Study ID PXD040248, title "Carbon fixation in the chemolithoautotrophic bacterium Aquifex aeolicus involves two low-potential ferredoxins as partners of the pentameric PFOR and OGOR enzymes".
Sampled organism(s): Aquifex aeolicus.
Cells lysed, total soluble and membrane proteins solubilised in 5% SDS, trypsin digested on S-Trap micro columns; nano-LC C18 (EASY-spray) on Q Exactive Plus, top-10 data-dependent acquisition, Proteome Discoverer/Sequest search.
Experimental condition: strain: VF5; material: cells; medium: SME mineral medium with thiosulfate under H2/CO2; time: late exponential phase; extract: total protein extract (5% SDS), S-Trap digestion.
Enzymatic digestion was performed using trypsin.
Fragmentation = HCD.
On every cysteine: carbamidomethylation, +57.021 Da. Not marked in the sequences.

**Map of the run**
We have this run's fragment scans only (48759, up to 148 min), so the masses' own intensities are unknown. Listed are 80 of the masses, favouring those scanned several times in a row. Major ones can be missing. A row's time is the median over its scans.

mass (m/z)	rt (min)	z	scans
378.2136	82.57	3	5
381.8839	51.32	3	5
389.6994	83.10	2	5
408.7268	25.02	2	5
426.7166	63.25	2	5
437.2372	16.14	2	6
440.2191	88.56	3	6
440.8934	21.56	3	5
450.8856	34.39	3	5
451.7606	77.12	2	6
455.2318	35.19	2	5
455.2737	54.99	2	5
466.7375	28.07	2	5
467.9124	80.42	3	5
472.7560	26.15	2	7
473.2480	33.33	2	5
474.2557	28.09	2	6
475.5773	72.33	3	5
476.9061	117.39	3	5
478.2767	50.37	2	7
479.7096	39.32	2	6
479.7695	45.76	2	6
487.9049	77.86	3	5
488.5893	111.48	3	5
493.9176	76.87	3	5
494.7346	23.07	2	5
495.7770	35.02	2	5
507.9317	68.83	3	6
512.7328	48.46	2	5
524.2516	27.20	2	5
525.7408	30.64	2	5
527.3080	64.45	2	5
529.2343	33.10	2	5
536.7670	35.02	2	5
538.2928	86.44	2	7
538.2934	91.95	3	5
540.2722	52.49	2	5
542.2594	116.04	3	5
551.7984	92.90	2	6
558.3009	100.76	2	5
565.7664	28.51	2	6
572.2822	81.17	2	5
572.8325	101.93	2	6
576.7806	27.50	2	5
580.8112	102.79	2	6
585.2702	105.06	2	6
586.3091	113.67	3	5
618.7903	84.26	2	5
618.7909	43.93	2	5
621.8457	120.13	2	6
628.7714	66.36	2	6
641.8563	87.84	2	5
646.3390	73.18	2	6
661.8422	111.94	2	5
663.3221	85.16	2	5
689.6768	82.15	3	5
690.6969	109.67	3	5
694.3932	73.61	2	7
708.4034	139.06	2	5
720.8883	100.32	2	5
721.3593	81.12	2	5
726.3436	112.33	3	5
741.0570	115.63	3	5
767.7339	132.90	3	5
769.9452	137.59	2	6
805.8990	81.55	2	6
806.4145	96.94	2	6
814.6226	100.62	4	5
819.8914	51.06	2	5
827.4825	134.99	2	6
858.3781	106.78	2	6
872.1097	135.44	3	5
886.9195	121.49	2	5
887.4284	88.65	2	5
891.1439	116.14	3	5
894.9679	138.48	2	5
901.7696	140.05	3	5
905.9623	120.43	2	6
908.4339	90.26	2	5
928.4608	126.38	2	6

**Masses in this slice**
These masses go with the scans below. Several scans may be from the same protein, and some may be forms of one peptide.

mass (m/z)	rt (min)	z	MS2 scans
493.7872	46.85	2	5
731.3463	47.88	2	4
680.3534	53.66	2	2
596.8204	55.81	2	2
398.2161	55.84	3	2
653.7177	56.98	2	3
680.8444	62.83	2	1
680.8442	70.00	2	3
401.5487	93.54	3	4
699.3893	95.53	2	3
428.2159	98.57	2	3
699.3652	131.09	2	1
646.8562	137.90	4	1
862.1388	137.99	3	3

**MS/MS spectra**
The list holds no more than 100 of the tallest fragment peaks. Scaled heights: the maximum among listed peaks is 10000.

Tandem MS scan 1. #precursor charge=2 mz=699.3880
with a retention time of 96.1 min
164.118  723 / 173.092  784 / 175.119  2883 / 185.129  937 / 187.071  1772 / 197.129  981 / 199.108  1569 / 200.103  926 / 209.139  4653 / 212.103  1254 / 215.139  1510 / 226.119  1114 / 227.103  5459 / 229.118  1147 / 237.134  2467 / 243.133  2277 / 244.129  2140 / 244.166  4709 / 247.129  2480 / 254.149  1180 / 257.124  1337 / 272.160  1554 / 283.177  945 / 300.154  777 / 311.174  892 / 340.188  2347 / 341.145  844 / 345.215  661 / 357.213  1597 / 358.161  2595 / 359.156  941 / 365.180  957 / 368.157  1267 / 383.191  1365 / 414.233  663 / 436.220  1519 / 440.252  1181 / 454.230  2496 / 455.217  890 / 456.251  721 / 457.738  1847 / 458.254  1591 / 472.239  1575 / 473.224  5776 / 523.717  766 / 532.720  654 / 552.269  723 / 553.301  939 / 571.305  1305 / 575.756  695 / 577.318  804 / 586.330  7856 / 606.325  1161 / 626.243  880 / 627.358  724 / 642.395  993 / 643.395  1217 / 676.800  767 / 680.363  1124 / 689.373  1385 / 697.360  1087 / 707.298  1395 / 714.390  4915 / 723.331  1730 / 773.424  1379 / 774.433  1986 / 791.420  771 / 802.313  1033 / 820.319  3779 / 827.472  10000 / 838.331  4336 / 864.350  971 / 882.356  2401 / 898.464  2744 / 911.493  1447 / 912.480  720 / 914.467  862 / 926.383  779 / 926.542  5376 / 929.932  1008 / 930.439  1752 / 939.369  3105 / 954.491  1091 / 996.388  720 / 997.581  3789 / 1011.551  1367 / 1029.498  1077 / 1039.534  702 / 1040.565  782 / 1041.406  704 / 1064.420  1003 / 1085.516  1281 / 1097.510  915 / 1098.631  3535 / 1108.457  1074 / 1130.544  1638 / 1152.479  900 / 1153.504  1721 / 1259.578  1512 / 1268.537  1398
Possible sequences:
  EGITAVIQPGGSIR (99%)
From: Bifunctional purine biosynthesis protein PurH (purH, O67775)
Explained peaks: y8 at 827.472, y6 at 586.330, y9 at 926.542, y7 at 714.390, y10 at 997.581, y11 at 1098.631, y1 at 175.119, b5-H2O at 454.230, b2 at 187.071, b5 at 472.239, a3 at 272.160, b4-H2O at 383.191, b6 at 571.305, int PGG at 212.103, y7-NH3 at 697.360, b6-H2O at 553.301, b3 at 300.154

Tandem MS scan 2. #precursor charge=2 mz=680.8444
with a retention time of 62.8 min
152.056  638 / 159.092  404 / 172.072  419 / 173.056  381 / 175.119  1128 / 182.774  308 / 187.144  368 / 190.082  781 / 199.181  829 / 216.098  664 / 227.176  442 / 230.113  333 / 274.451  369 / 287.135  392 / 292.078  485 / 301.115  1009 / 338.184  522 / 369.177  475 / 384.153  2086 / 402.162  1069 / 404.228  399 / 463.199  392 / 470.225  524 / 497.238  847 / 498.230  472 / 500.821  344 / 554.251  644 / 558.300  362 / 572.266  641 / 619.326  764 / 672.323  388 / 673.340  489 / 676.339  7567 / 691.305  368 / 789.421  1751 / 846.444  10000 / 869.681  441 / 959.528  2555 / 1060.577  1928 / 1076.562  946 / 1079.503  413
Possible sequences:
  N[+0.9840]GQTLGIGSGNVSR (98%)
From: Bifunctional purine biosynthesis protein PurH (purH, O67775)
Explained peaks: y9 at 846.444, y7 at 676.339, y10 at 959.528, b4-H2O at 384.153, y11 at 1060.577, y8 at 789.421, y1 at 175.119, b4 at 402.162, b3 at 301.115, b5-H2O at 497.238, b6 at 572.266, int GN at 172.072, int GQT at 287.135, b2 at 173.056, int QT at 230.113

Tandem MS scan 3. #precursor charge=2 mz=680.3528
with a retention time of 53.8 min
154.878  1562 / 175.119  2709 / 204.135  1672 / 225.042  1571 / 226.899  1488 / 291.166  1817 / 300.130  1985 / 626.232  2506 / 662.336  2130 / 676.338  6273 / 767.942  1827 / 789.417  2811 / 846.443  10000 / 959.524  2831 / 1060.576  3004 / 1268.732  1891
Relative to scan 2, the neutral mass is about 0.98 Da lighter. The peaks in common include scan 2's y1, y7, y8, y9, y10 and y11. Moved by the same mass: that scan's b3 to 300.130.
Possible sequences:
  NGQTLGIGSGNVSR (90%)
From: Bifunctional purine biosynthesis protein PurH (purH, O67775)
Explained peaks: y9 at 846.443, y7 at 676.338, y11 at 1060.576, y10 at 959.524, y8 at 789.417, y1 at 175.119, b3 at 300.130

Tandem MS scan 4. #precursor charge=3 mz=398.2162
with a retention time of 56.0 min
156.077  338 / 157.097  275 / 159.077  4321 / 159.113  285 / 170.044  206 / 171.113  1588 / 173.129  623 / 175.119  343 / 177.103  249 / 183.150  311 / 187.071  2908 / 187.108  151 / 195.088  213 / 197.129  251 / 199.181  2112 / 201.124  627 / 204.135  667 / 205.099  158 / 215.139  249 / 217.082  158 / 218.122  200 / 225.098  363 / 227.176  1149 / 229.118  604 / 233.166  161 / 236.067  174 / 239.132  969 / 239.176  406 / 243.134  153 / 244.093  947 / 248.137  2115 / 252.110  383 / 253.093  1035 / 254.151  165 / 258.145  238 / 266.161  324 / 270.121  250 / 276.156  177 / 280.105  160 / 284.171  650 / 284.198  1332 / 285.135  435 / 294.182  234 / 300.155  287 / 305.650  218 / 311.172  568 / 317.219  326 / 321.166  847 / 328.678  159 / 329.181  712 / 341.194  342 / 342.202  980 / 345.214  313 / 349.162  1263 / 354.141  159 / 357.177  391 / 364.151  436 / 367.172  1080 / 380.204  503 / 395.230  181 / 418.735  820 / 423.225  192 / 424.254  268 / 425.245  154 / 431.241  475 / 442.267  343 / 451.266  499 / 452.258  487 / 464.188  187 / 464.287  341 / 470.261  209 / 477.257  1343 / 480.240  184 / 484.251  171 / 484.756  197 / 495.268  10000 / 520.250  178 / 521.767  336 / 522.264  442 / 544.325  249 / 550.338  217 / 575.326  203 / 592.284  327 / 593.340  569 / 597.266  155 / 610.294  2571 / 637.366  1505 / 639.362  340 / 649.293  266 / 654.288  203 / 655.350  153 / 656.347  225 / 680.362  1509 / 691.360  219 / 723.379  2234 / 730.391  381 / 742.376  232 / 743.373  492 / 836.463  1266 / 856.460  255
Possible sequences:
  GEGILLDPGGHK (99%)
From: Metallo-beta-lactamase domain-containing protein (aq_990, O67114)
Explained peaks: y5 at 495.268, a2 at 159.077, b2 at 187.071, y6 at 610.294, y7 at 723.379, y5++ at 248.137, int IL-CO at 199.181, int GI at 171.113, b7-H2O at 680.362, int GIL at 284.198, y8 at 836.463, int PGGH at 349.162, int IL at 227.176, int LLD at 342.202, b3 at 244.093, y8++ at 418.735, a4 at 329.181, y2 at 284.171, int LD-CO at 201.124, int LD at 229.118, y4-H2O at 380.204, b4 at 357.177, int GGH at 252.110, a5 at 442.267, y3 at 341.194, y6-H2O at 592.284, y2-H2O at 266.161, int EGI at 300.155, y6++ at 305.650, int GH at 195.088, b5 at 470.261

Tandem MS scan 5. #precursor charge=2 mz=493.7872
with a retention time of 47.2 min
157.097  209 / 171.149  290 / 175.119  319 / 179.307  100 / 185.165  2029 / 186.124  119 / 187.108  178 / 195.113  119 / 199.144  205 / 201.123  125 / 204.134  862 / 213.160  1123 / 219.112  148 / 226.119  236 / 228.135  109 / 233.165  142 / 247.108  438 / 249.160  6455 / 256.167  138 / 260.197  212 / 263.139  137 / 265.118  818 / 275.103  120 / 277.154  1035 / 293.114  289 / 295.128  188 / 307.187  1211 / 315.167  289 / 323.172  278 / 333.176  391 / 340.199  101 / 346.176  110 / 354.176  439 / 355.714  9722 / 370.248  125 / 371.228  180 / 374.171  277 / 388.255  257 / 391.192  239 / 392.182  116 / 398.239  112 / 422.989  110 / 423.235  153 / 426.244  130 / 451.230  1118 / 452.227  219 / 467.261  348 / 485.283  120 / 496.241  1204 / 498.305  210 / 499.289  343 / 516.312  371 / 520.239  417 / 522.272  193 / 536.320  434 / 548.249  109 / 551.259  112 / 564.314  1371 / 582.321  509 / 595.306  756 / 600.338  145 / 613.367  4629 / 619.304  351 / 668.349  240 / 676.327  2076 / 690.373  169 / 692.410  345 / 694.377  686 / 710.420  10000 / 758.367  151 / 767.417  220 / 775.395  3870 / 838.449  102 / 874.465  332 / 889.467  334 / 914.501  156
Possible sequences:
  YLPPQQIK (99%)
From: Metallo-beta-lactamase domain-containing protein (aq_990, O67114)
Explained peaks: y6 at 710.420, y6++ at 355.714, a2 at 249.160, y5 at 613.367, int PPQQI at 564.314, y5++ at 307.187, int PPQQ at 451.230, b2 at 277.154, int PQQ at 354.176, y4 at 516.312, int PQQI at 467.261, y4-NH3 at 499.289, int PPQ at 323.172, y3 at 388.255, int PQ at 226.119, y2 at 260.197, y4-H2O at 498.305, y3-NH3 at 371.228, y3-H2O at 370.248, int PP at 195.113

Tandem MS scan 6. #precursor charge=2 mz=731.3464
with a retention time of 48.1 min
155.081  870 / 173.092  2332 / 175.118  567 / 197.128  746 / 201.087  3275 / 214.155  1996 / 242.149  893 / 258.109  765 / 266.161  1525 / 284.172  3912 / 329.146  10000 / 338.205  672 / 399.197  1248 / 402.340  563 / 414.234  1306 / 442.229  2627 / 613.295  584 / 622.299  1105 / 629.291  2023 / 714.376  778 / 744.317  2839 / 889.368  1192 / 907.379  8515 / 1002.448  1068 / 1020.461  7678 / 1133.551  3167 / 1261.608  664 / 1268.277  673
Possible sequences:
  AEQILYDTEDHK (99%)
From: Metallo-beta-lactamase domain-containing protein (aq_990, O67114)
Explained peaks: b3 at 329.146, y7 at 907.379, y8 at 1020.461, y2 at 284.172, b2 at 201.087, y9 at 1133.551, y6 at 744.317, b4 at 442.229, a2 at 173.092, y5 at 629.291, int QI-CO at 214.155, y2-H2O at 266.161, a4 at 414.234, y3 at 399.197, y7-H2O at 889.368, y10-H2O++ at 622.299, y8-H2O at 1002.448, int QI at 242.149, int EQ at 258.109, y10 at 1261.608

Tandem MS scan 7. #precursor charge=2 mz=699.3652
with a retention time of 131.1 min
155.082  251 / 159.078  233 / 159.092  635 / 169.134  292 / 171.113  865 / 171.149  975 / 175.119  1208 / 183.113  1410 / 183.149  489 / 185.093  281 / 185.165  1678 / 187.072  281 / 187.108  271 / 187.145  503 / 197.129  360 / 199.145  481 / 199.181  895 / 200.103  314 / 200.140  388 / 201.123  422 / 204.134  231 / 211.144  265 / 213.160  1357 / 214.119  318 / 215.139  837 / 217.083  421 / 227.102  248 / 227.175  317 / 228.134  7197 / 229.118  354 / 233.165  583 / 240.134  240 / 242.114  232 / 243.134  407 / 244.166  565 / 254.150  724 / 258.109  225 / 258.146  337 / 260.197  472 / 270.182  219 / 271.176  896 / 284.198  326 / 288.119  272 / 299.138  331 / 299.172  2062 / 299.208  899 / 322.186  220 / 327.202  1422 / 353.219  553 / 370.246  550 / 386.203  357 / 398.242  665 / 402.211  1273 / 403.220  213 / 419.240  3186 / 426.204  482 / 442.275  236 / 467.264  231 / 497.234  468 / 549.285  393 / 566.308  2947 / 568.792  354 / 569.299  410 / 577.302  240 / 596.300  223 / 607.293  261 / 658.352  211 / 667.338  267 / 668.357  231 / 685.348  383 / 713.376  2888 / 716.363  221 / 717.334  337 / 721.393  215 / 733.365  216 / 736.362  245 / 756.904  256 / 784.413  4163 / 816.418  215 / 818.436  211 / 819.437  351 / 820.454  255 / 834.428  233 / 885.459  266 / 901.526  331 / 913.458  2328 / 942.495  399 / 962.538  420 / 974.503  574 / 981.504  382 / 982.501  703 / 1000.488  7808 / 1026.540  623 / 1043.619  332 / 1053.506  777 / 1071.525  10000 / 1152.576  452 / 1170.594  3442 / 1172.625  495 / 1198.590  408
Possible sequences:
  GAVVASEAFFPFR (99%)
From: Bifunctional purine biosynthesis protein PurH (purH, O67775)
Explained peaks: y9 at 1071.525, y8 at 1000.488, b3 at 228.134, y6 at 784.413, y10 at 1170.594, y3 at 419.240, y4 at 566.308, y5 at 713.376, y7 at 913.458, b4 at 327.202, y3-NH3 at 402.211, y1 at 175.119, int VV-CO at 171.149, a4 at 299.208, int AV at 171.113, y9-H2O at 1053.506, b5 at 398.242, a5 at 370.246, int VV at 199.145, y10-H2O at 1152.576, int SE at 217.083, y4-NH3 at 549.285, a3 at 200.140, b8 at 685.348, int VAS at 258.146, int ASE at 288.119, b8-H2O at 667.338, int VAS-H2O at 240.134, int AS at 159.078, b6-H2O at 467.264, b7-H2O at 596.300, y2 at 322.186, int AVV at 270.182

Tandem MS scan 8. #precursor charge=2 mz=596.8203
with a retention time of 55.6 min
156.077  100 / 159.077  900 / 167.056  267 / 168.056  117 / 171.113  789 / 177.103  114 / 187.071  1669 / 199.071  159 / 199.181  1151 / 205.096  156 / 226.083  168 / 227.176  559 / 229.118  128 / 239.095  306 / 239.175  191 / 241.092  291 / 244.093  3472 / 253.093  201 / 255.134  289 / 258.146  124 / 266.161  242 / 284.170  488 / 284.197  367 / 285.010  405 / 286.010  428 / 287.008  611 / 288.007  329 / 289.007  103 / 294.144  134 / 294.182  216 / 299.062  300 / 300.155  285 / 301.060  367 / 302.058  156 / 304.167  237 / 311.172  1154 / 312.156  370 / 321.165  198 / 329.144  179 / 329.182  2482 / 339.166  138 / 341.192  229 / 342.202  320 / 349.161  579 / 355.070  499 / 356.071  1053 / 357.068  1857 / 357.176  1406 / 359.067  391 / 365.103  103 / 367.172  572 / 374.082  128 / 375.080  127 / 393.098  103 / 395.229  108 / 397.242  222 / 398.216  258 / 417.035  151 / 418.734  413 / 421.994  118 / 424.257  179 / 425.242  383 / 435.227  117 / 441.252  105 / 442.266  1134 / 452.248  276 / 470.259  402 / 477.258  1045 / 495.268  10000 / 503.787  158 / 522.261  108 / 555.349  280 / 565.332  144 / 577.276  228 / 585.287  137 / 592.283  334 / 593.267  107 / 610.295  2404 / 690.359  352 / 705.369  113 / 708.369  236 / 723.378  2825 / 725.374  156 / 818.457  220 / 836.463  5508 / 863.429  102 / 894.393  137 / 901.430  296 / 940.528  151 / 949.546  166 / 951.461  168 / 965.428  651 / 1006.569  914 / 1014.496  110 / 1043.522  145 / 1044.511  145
Same neutral mass as scan 4, in a different charge state and at about the same time. Recurring here: that scan's b5, y2, y3, y5, y6, y7, y8 and y8++.
Possible sequences:
  GEGILLDPGGHK (99%)
From: Metallo-beta-lactamase domain-containing protein (aq_990, O67114)
Explained peaks: y5 at 495.268, y8 at 836.463, b3 at 244.093, y7 at 723.378, a4 at 329.182, y6 at 610.295, b2 at 187.071, b4 at 357.176, int IL-CO at 199.181, a5 at 442.266, y10 at 1006.569, a2 at 159.077, int GI at 171.113, int PGGH at 349.161, int IL at 227.176, y2 at 284.170, y8++ at 418.734, b5 at 470.259, int GIL at 284.197, y6-H2O at 592.283, int LLD at 342.202, int EGI at 300.155, b5-H2O at 452.248, y4 at 398.216, y2-H2O at 266.161, y3 at 341.192, y8-H2O at 818.457, b3-H2O at 226.083, y9 at 949.546, y10++ at 503.787, b6-H2O at 565.332, b4-H2O at 339.166, int LD at 229.118, y7-H2O at 705.369, y6-NH3 at 593.267

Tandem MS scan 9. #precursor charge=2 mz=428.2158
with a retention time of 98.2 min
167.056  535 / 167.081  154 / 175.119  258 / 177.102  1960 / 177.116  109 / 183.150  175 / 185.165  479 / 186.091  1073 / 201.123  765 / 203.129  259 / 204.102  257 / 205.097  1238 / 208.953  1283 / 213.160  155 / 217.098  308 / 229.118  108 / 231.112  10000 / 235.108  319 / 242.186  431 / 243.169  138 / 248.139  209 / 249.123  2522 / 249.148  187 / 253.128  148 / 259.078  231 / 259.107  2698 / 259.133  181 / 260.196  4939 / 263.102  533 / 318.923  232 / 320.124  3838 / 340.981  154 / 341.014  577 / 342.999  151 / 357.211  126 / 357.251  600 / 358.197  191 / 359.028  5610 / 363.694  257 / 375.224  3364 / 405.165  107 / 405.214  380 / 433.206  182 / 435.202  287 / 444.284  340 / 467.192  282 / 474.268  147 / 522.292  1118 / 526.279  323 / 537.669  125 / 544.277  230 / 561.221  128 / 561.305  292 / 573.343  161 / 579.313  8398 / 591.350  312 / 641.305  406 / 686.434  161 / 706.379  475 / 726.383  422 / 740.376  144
Possible sequences:
  EFGFDLK (99%)
From: Bifunctional purine biosynthesis protein PurH (purH, O67775)
Explained peaks: y5 at 579.313, y2 at 260.196, int GFD at 320.124, y3 at 375.224, b2-H2O at 259.107, a2 at 249.123, y4 at 522.292, y2-H2O at 242.186, y6 at 726.383, y5-H2O at 561.305, int FGFD at 467.192, y6++ at 363.694, y3-NH3 at 358.197, int GFDL at 433.206, y2-NH3 at 243.169, y3-H2O at 357.211
Likely also present: FDFSPLK, 2+, precursor 427.23. Ions: b2 at 263.102, y3 at 357.251, y4 at 444.284, y5 at 591.350, y6 at 706.379

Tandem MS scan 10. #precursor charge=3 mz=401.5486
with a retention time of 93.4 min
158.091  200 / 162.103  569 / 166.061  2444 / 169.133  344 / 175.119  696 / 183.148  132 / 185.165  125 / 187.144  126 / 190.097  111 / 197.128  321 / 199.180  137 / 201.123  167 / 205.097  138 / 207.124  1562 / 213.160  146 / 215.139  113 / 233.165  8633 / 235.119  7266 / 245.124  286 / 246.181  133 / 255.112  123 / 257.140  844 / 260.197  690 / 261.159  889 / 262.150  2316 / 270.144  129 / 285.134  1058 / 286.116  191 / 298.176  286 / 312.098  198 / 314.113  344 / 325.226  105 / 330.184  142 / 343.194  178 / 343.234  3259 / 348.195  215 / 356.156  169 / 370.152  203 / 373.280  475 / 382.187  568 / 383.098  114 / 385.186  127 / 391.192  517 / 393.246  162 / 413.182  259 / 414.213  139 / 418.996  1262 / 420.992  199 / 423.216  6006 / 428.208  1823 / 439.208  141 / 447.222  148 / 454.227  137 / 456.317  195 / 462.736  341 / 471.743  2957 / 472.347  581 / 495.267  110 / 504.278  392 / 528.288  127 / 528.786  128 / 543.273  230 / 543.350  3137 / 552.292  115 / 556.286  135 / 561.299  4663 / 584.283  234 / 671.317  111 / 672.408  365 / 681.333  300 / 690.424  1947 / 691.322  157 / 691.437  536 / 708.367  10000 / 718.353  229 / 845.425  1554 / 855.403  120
Possible sequences:
  FLPHFGLESR (99%)
From: Metallo-beta-lactamase domain-containing protein (aq_990, O67114)
Explained peaks: y6 at 708.367, a2 at 233.165, int PH at 235.119, y7++ at 423.216, y5 at 561.299, y8++ at 471.743, y2 at 262.150, int PH-CO at 207.124, y7 at 845.425, int HF at 285.134, b2 at 261.159, int HF-CO at 257.140, y1 at 175.119, int PHF at 382.187, y3 at 391.192, y4 at 504.278, y8-H2O++ at 462.736, int PHFGLE at 681.333, y2-NH3 at 245.124, y1-NH3 at 158.091, int FGLE at 447.222, int PHFG at 439.208, y7-H2O++ at 414.213, int FG at 205.097, y9++ isotope at 528.786, y9++ at 528.288, int PHFGL at 552.292, b4 at 495.267

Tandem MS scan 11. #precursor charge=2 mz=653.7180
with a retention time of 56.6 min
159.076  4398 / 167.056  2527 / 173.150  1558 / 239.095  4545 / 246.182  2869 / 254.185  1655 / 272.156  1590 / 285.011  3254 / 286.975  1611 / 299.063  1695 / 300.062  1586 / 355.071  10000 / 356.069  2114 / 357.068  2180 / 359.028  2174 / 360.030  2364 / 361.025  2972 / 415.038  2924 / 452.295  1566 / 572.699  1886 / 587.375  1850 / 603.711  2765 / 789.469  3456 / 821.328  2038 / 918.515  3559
Possible sequences: none found

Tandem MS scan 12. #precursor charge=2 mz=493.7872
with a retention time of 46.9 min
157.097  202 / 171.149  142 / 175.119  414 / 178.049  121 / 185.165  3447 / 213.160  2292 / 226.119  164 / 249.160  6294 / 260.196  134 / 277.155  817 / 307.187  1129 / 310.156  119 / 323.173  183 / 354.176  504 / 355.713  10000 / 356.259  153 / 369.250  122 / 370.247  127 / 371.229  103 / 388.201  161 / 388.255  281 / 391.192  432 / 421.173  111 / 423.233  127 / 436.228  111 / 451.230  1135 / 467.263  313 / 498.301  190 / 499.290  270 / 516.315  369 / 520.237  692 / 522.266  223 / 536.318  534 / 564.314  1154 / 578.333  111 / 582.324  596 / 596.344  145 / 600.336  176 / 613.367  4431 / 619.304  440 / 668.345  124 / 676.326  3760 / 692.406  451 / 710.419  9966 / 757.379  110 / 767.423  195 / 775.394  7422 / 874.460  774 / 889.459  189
The same precursor as scan 5 and at about the same time. Shared peaks include scan 5's b2, y2, y3, y4, y5, y5++, y6 and y6++.
Possible sequences:
  YLPPQQIK (99%)
From: Metallo-beta-lactamase domain-containing protein (aq_990, O67114)
Explained peaks: y6++ at 355.713, y6 at 710.419, a2 at 249.160, y5 at 613.367, int PPQQI at 564.314, int PPQQ at 451.230, y5++ at 307.187, b2 at 277.155, int PQQ at 354.176, y4 at 516.315, int PQQI at 467.263, y3 at 388.255, y4-NH3 at 499.290, y4-H2O at 498.301, int PPQ at 323.173, int PQ at 226.119, y5-NH3 at 596.344, y2 at 260.196, y3-H2O at 370.247, y3-NH3 at 371.229
Likely also present: IVVGVESER, 2+, precursor 494.28. Ions: y1 at 175.119, b2 at 213.160, b4 at 369.250, y3 at 391.192, y4 at 520.237, y5 at 619.304, y6 at 676.326, y7 at 775.394, y8 at 874.460

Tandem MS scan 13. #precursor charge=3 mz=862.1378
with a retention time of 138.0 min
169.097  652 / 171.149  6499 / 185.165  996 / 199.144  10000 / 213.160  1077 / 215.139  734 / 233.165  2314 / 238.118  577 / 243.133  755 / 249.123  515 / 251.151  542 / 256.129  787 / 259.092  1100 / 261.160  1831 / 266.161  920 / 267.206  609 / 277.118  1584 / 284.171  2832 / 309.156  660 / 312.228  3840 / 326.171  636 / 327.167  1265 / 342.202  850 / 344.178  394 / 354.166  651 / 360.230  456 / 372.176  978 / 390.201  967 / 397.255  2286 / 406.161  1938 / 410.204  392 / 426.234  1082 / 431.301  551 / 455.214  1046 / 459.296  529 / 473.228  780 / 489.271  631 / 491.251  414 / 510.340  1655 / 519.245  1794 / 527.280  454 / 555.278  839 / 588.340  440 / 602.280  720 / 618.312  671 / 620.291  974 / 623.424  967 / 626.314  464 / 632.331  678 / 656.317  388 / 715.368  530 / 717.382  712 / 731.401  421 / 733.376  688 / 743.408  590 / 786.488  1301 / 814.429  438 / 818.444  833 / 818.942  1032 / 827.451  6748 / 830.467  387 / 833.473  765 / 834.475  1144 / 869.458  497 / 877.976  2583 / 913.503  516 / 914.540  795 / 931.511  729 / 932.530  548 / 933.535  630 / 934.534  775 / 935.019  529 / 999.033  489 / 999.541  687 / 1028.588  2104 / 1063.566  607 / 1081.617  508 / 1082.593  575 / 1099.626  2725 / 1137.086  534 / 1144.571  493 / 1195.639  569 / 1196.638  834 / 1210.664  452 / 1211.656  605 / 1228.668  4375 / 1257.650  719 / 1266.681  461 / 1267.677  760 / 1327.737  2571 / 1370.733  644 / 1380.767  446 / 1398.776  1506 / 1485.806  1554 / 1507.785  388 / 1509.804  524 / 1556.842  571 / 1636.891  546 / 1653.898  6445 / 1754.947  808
Possible sequences:
  VVLFEELTPASAVEANQYLIIHK (99%)
From: Metallo-beta-lactamase domain-containing protein (aq_990, O67114)
Explained peaks: b2 at 199.144, y15++ at 827.451, a2 at 171.149, y15 at 1653.898, y10 at 1228.668, b3 at 312.228, y2 at 284.171, y9 at 1099.626, y16++ at 877.976, y11 at 1327.737, int LF-CO at 233.165, y3 at 397.255, y8 at 1028.588, int FEE at 406.161, int LF at 261.160, int LFEE at 519.245, y4 at 510.340, int FE at 277.118, y12 at 1398.776, y6 at 786.488, int PASA at 327.167, int EE at 259.092, int PASAV at 426.234, int VL at 213.160, y15-NH3++ at 818.942, int VL-CO at 185.165, int EEL at 372.176, int LFE at 390.201, y5 at 623.424, y2-H2O at 266.161, int PASAVE at 555.278, y15-H2O++ at 818.444, y16 at 1754.947, y7 at 914.540, int PAS at 256.129, int EELT at 473.228, int EL at 243.133, int LT at 215.139, b8 at 931.511, b6 at 717.382, y18++ isotope at 999.541, int PA at 169.097, int EEL-H2O at 354.166, int VLFE at 489.271, y19++ at 1063.566, y13++ at 743.408, int PAS-H2O at 238.118, y9-NH3 at 1082.593, a4 at 431.301, int IH at 251.151, y20++ at 1137.086, b4 at 459.296, b8-H2O at 913.503, int FE-CO at 249.123, y16-NH3++ at 869.458, y18++ at 999.033, int VLF at 360.230, y10-H2O at 1210.664, y12-H2O at 1380.767, b5 at 588.340, b7 at 830.467

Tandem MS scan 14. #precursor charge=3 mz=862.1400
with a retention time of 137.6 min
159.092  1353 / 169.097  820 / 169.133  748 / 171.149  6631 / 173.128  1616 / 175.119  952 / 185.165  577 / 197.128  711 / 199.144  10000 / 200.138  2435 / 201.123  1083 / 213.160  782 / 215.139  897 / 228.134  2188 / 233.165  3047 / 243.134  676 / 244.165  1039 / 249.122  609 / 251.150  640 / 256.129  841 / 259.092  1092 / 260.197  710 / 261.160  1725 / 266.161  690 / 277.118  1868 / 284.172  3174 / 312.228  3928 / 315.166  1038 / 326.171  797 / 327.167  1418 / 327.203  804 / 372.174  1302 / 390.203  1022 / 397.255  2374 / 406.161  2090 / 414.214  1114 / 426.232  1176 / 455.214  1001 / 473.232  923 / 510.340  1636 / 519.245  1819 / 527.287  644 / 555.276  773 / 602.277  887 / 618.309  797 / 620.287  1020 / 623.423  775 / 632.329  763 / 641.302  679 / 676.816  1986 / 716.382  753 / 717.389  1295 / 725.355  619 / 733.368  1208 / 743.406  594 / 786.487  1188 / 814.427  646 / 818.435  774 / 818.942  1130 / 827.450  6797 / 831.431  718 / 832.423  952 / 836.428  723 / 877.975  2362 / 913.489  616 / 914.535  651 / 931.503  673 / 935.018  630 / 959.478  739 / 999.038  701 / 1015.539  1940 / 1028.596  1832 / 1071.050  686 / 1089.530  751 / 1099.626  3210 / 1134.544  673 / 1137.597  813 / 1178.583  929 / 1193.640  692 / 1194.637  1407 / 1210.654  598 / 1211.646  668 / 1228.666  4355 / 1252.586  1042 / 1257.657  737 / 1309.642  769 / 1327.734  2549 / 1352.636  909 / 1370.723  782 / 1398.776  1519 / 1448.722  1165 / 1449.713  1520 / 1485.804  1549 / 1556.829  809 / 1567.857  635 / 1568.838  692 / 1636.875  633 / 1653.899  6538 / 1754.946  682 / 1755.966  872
Same precursor as scan 13 and at about the same time. Shared peaks include scan 13's y11, y12, y13++, y15, y15++, y16, y16++ and y18++.
Possible sequences:
  VVLFEELTPASAVEANQYLIIHK (99%)
From: Metallo-beta-lactamase domain-containing protein (aq_990, O67114)
Explained peaks: b2 at 199.144, y15++ at 827.450, a2 at 171.149, y15 at 1653.899, y10 at 1228.666, b3 at 312.228, y9 at 1099.626, y2 at 284.172, int LF-CO at 233.165, y11 at 1327.734, y3 at 397.255, y16++ at 877.975, int FEE at 406.161, int FE at 277.118, y8 at 1028.596, int LFEE at 519.245, int LF at 261.160, y4 at 510.340, y12 at 1398.776, int PASA at 327.167, int EEL at 372.174, b6 at 717.389, y6 at 786.487, int PASAV at 426.232, y15-NH3++ at 818.942, int EE at 259.092, int LFE at 390.203, int LT at 215.139, int PAS at 256.129, int PA at 169.097, b15 at 1556.829, int VL at 213.160, y5 at 623.423, int PASAVE at 555.276, int LT-H2O at 197.128, y18++ at 999.038, y21++ at 1193.640, y2-H2O at 266.161, y16 at 1754.946, int EL at 243.134, b8 at 931.503, y10-NH3 at 1211.646, y7 at 914.535, int IH at 251.150, y15-NH3 at 1636.875, int FE-CO at 249.122, y10-H2O at 1210.654, y13++ at 743.406, int VL-CO at 185.165

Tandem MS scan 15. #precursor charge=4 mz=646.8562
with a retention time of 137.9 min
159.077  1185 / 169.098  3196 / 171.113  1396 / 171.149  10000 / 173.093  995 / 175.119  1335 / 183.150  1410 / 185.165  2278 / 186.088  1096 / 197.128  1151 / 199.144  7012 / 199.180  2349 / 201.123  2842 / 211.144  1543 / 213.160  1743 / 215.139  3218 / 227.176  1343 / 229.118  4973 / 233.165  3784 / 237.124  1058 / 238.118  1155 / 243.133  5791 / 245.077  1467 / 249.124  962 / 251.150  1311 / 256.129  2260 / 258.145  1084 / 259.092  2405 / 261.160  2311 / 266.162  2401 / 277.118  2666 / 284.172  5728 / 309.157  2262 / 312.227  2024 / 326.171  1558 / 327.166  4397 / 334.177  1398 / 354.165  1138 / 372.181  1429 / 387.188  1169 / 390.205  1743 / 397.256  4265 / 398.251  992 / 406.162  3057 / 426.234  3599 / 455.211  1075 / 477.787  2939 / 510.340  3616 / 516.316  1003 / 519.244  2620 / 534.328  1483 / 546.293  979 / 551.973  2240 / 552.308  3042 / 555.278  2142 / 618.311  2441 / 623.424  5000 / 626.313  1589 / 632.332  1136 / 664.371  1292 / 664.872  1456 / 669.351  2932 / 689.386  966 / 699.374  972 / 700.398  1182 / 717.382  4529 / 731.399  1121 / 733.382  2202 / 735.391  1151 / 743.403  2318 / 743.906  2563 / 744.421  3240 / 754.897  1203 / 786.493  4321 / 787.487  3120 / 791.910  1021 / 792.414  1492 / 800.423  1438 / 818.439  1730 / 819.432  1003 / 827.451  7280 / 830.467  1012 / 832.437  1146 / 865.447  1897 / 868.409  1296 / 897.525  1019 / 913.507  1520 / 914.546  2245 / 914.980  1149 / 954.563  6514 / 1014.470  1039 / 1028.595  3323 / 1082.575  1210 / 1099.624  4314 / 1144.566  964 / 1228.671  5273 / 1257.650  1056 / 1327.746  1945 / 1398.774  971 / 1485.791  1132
The same neutral mass as scan 14, in a different charge state and at about the same time. Shared peaks include that scan's y6, y7, y8, y10, y11, y12, y13++ and y15++.
Possible sequences:
  VVLFEELTPASAVEANQYLIIHK (99%)
From: Metallo-beta-lactamase domain-containing protein (aq_990, O67114)
Explained peaks: a2 at 171.149, y15++ at 827.451, b2 at 199.144, y2 at 284.172, y10 at 1228.671, y5 at 623.424, b6 at 717.382, int PASA at 327.166, y6 at 786.493, y3 at 397.256, y4 at 510.340, int PASAV at 426.234, y8 at 1028.595, int FEE at 406.162, y15+++ isotope at 552.308, int LFEE at 519.244, y13++ isotope at 743.906, y2-H2O at 266.162, y13++ at 743.403, int PAS at 256.129, y7 at 914.546, y15+++ at 551.973, int PASAVE at 555.278, b3 at 312.227, y11 at 1327.746, int LFE at 390.205, y15-H2O++ at 818.439, b8-H2O at 913.507, y11++ isotope at 664.872, y11++ at 664.371, int SAVE at 387.188, int PAS-H2O at 238.118, b14 at 1485.791, int SAV at 258.145, y7-NH3 at 897.525, b7 at 830.467, b6-H2O at 699.374, y12 at 1398.774, a6 at 689.386

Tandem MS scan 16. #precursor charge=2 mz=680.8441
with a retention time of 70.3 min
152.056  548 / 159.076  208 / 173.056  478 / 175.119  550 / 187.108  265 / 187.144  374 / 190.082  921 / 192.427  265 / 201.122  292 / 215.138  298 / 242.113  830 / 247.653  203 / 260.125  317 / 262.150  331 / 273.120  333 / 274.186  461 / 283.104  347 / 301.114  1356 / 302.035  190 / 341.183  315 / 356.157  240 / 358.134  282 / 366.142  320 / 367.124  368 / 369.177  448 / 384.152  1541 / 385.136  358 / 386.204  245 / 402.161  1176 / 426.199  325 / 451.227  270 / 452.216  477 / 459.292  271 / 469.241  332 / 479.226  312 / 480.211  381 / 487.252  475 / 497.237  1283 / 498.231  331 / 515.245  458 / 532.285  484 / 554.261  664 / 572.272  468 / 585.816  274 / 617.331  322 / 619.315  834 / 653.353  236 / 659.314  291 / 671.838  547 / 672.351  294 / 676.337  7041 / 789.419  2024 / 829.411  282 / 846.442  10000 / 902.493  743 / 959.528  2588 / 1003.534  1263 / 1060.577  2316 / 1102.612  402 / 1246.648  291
The same precursor as scan 2, but 8 min later. Shared peaks include scan 2's b4, b6, y1, y7, y8, y9, y10 and y11.
Possible sequences:
  N[+0.9840]GQTLGIGSGNVSR (99%)
From: Bifunctional purine biosynthesis protein PurH (purH, O67775)
Explained peaks: y9 at 846.442, y7 at 676.337, y10 at 959.528, y11 at 1060.577, y8 at 789.419, b4-H2O at 384.152, b3 at 301.114, b5-H2O at 497.237, b4 at 402.161, y6 at 619.315, b6-H2O at 554.261, y1 at 175.119, p-H2O++ at 671.838, y5 at 532.285, b2 at 173.056, a5 at 487.252, b6 at 572.272, b5 at 515.245, int TL-CO at 187.144, b4-NH3 at 385.136, b3-H2O at 283.104, a3 at 273.120, y2 at 262.150, int TL at 215.138, y7-NH3 at 659.314, b9 at 829.411, y12-H2O++ at 585.816, int VS at 187.108

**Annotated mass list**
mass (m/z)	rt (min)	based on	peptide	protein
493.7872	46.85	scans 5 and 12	YLPPQQIK	Metallo-beta-lactamase domain-containing protein (O67114)
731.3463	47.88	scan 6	AEQILYDTEDHK	Metallo-beta-lactamase domain-containing protein (O67114)
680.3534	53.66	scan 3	NGQTLGIGSGNVSR	purH
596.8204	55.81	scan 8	GEGILLDPGGHK	Metallo-beta-lactamase domain-containing protein (O67114)
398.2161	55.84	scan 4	GEGILLDPGGHK	Metallo-beta-lactamase domain-containing protein (O67114)
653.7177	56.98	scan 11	not assigned	-
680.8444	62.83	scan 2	N[+0.9840]GQTLGIGSGNVSR	purH
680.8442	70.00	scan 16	N[+0.9840]GQTLGIGSGNVSR	purH
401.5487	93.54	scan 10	FLPHFGLESR	Metallo-beta-lactamase domain-containing protein (O67114)
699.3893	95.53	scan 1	EGITAVIQPGGSIR	purH
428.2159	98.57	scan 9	EFGFDLK	purH
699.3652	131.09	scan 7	GAVVASEAFFPFR	purH
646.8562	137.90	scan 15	VVLFEELTPASAVEANQYLIIHK	Metallo-beta-lactamase domain-containing protein (O67114)
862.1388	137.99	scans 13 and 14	VVLFEELTPASAVEANQYLIIHK	Metallo-beta-lactamase domain-containing protein (O67114)

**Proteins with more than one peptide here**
- Scans 1, 2, 3, 7, 9 and 16: 4 peptides of Bifunctional purine biosynthesis protein PurH (purH, O67775). These scans cover residues 414-427, 440-459 and 468-481 of its 506 residues.
- Scans 4, 5, 6, 8, 10, 12, 13, 14 and 15: 5 peptides of Metallo-beta-lactamase domain-containing protein (aq_990, O67114). These scans cover residues 2-48, 60-67 and 102-111 of its 251 residues.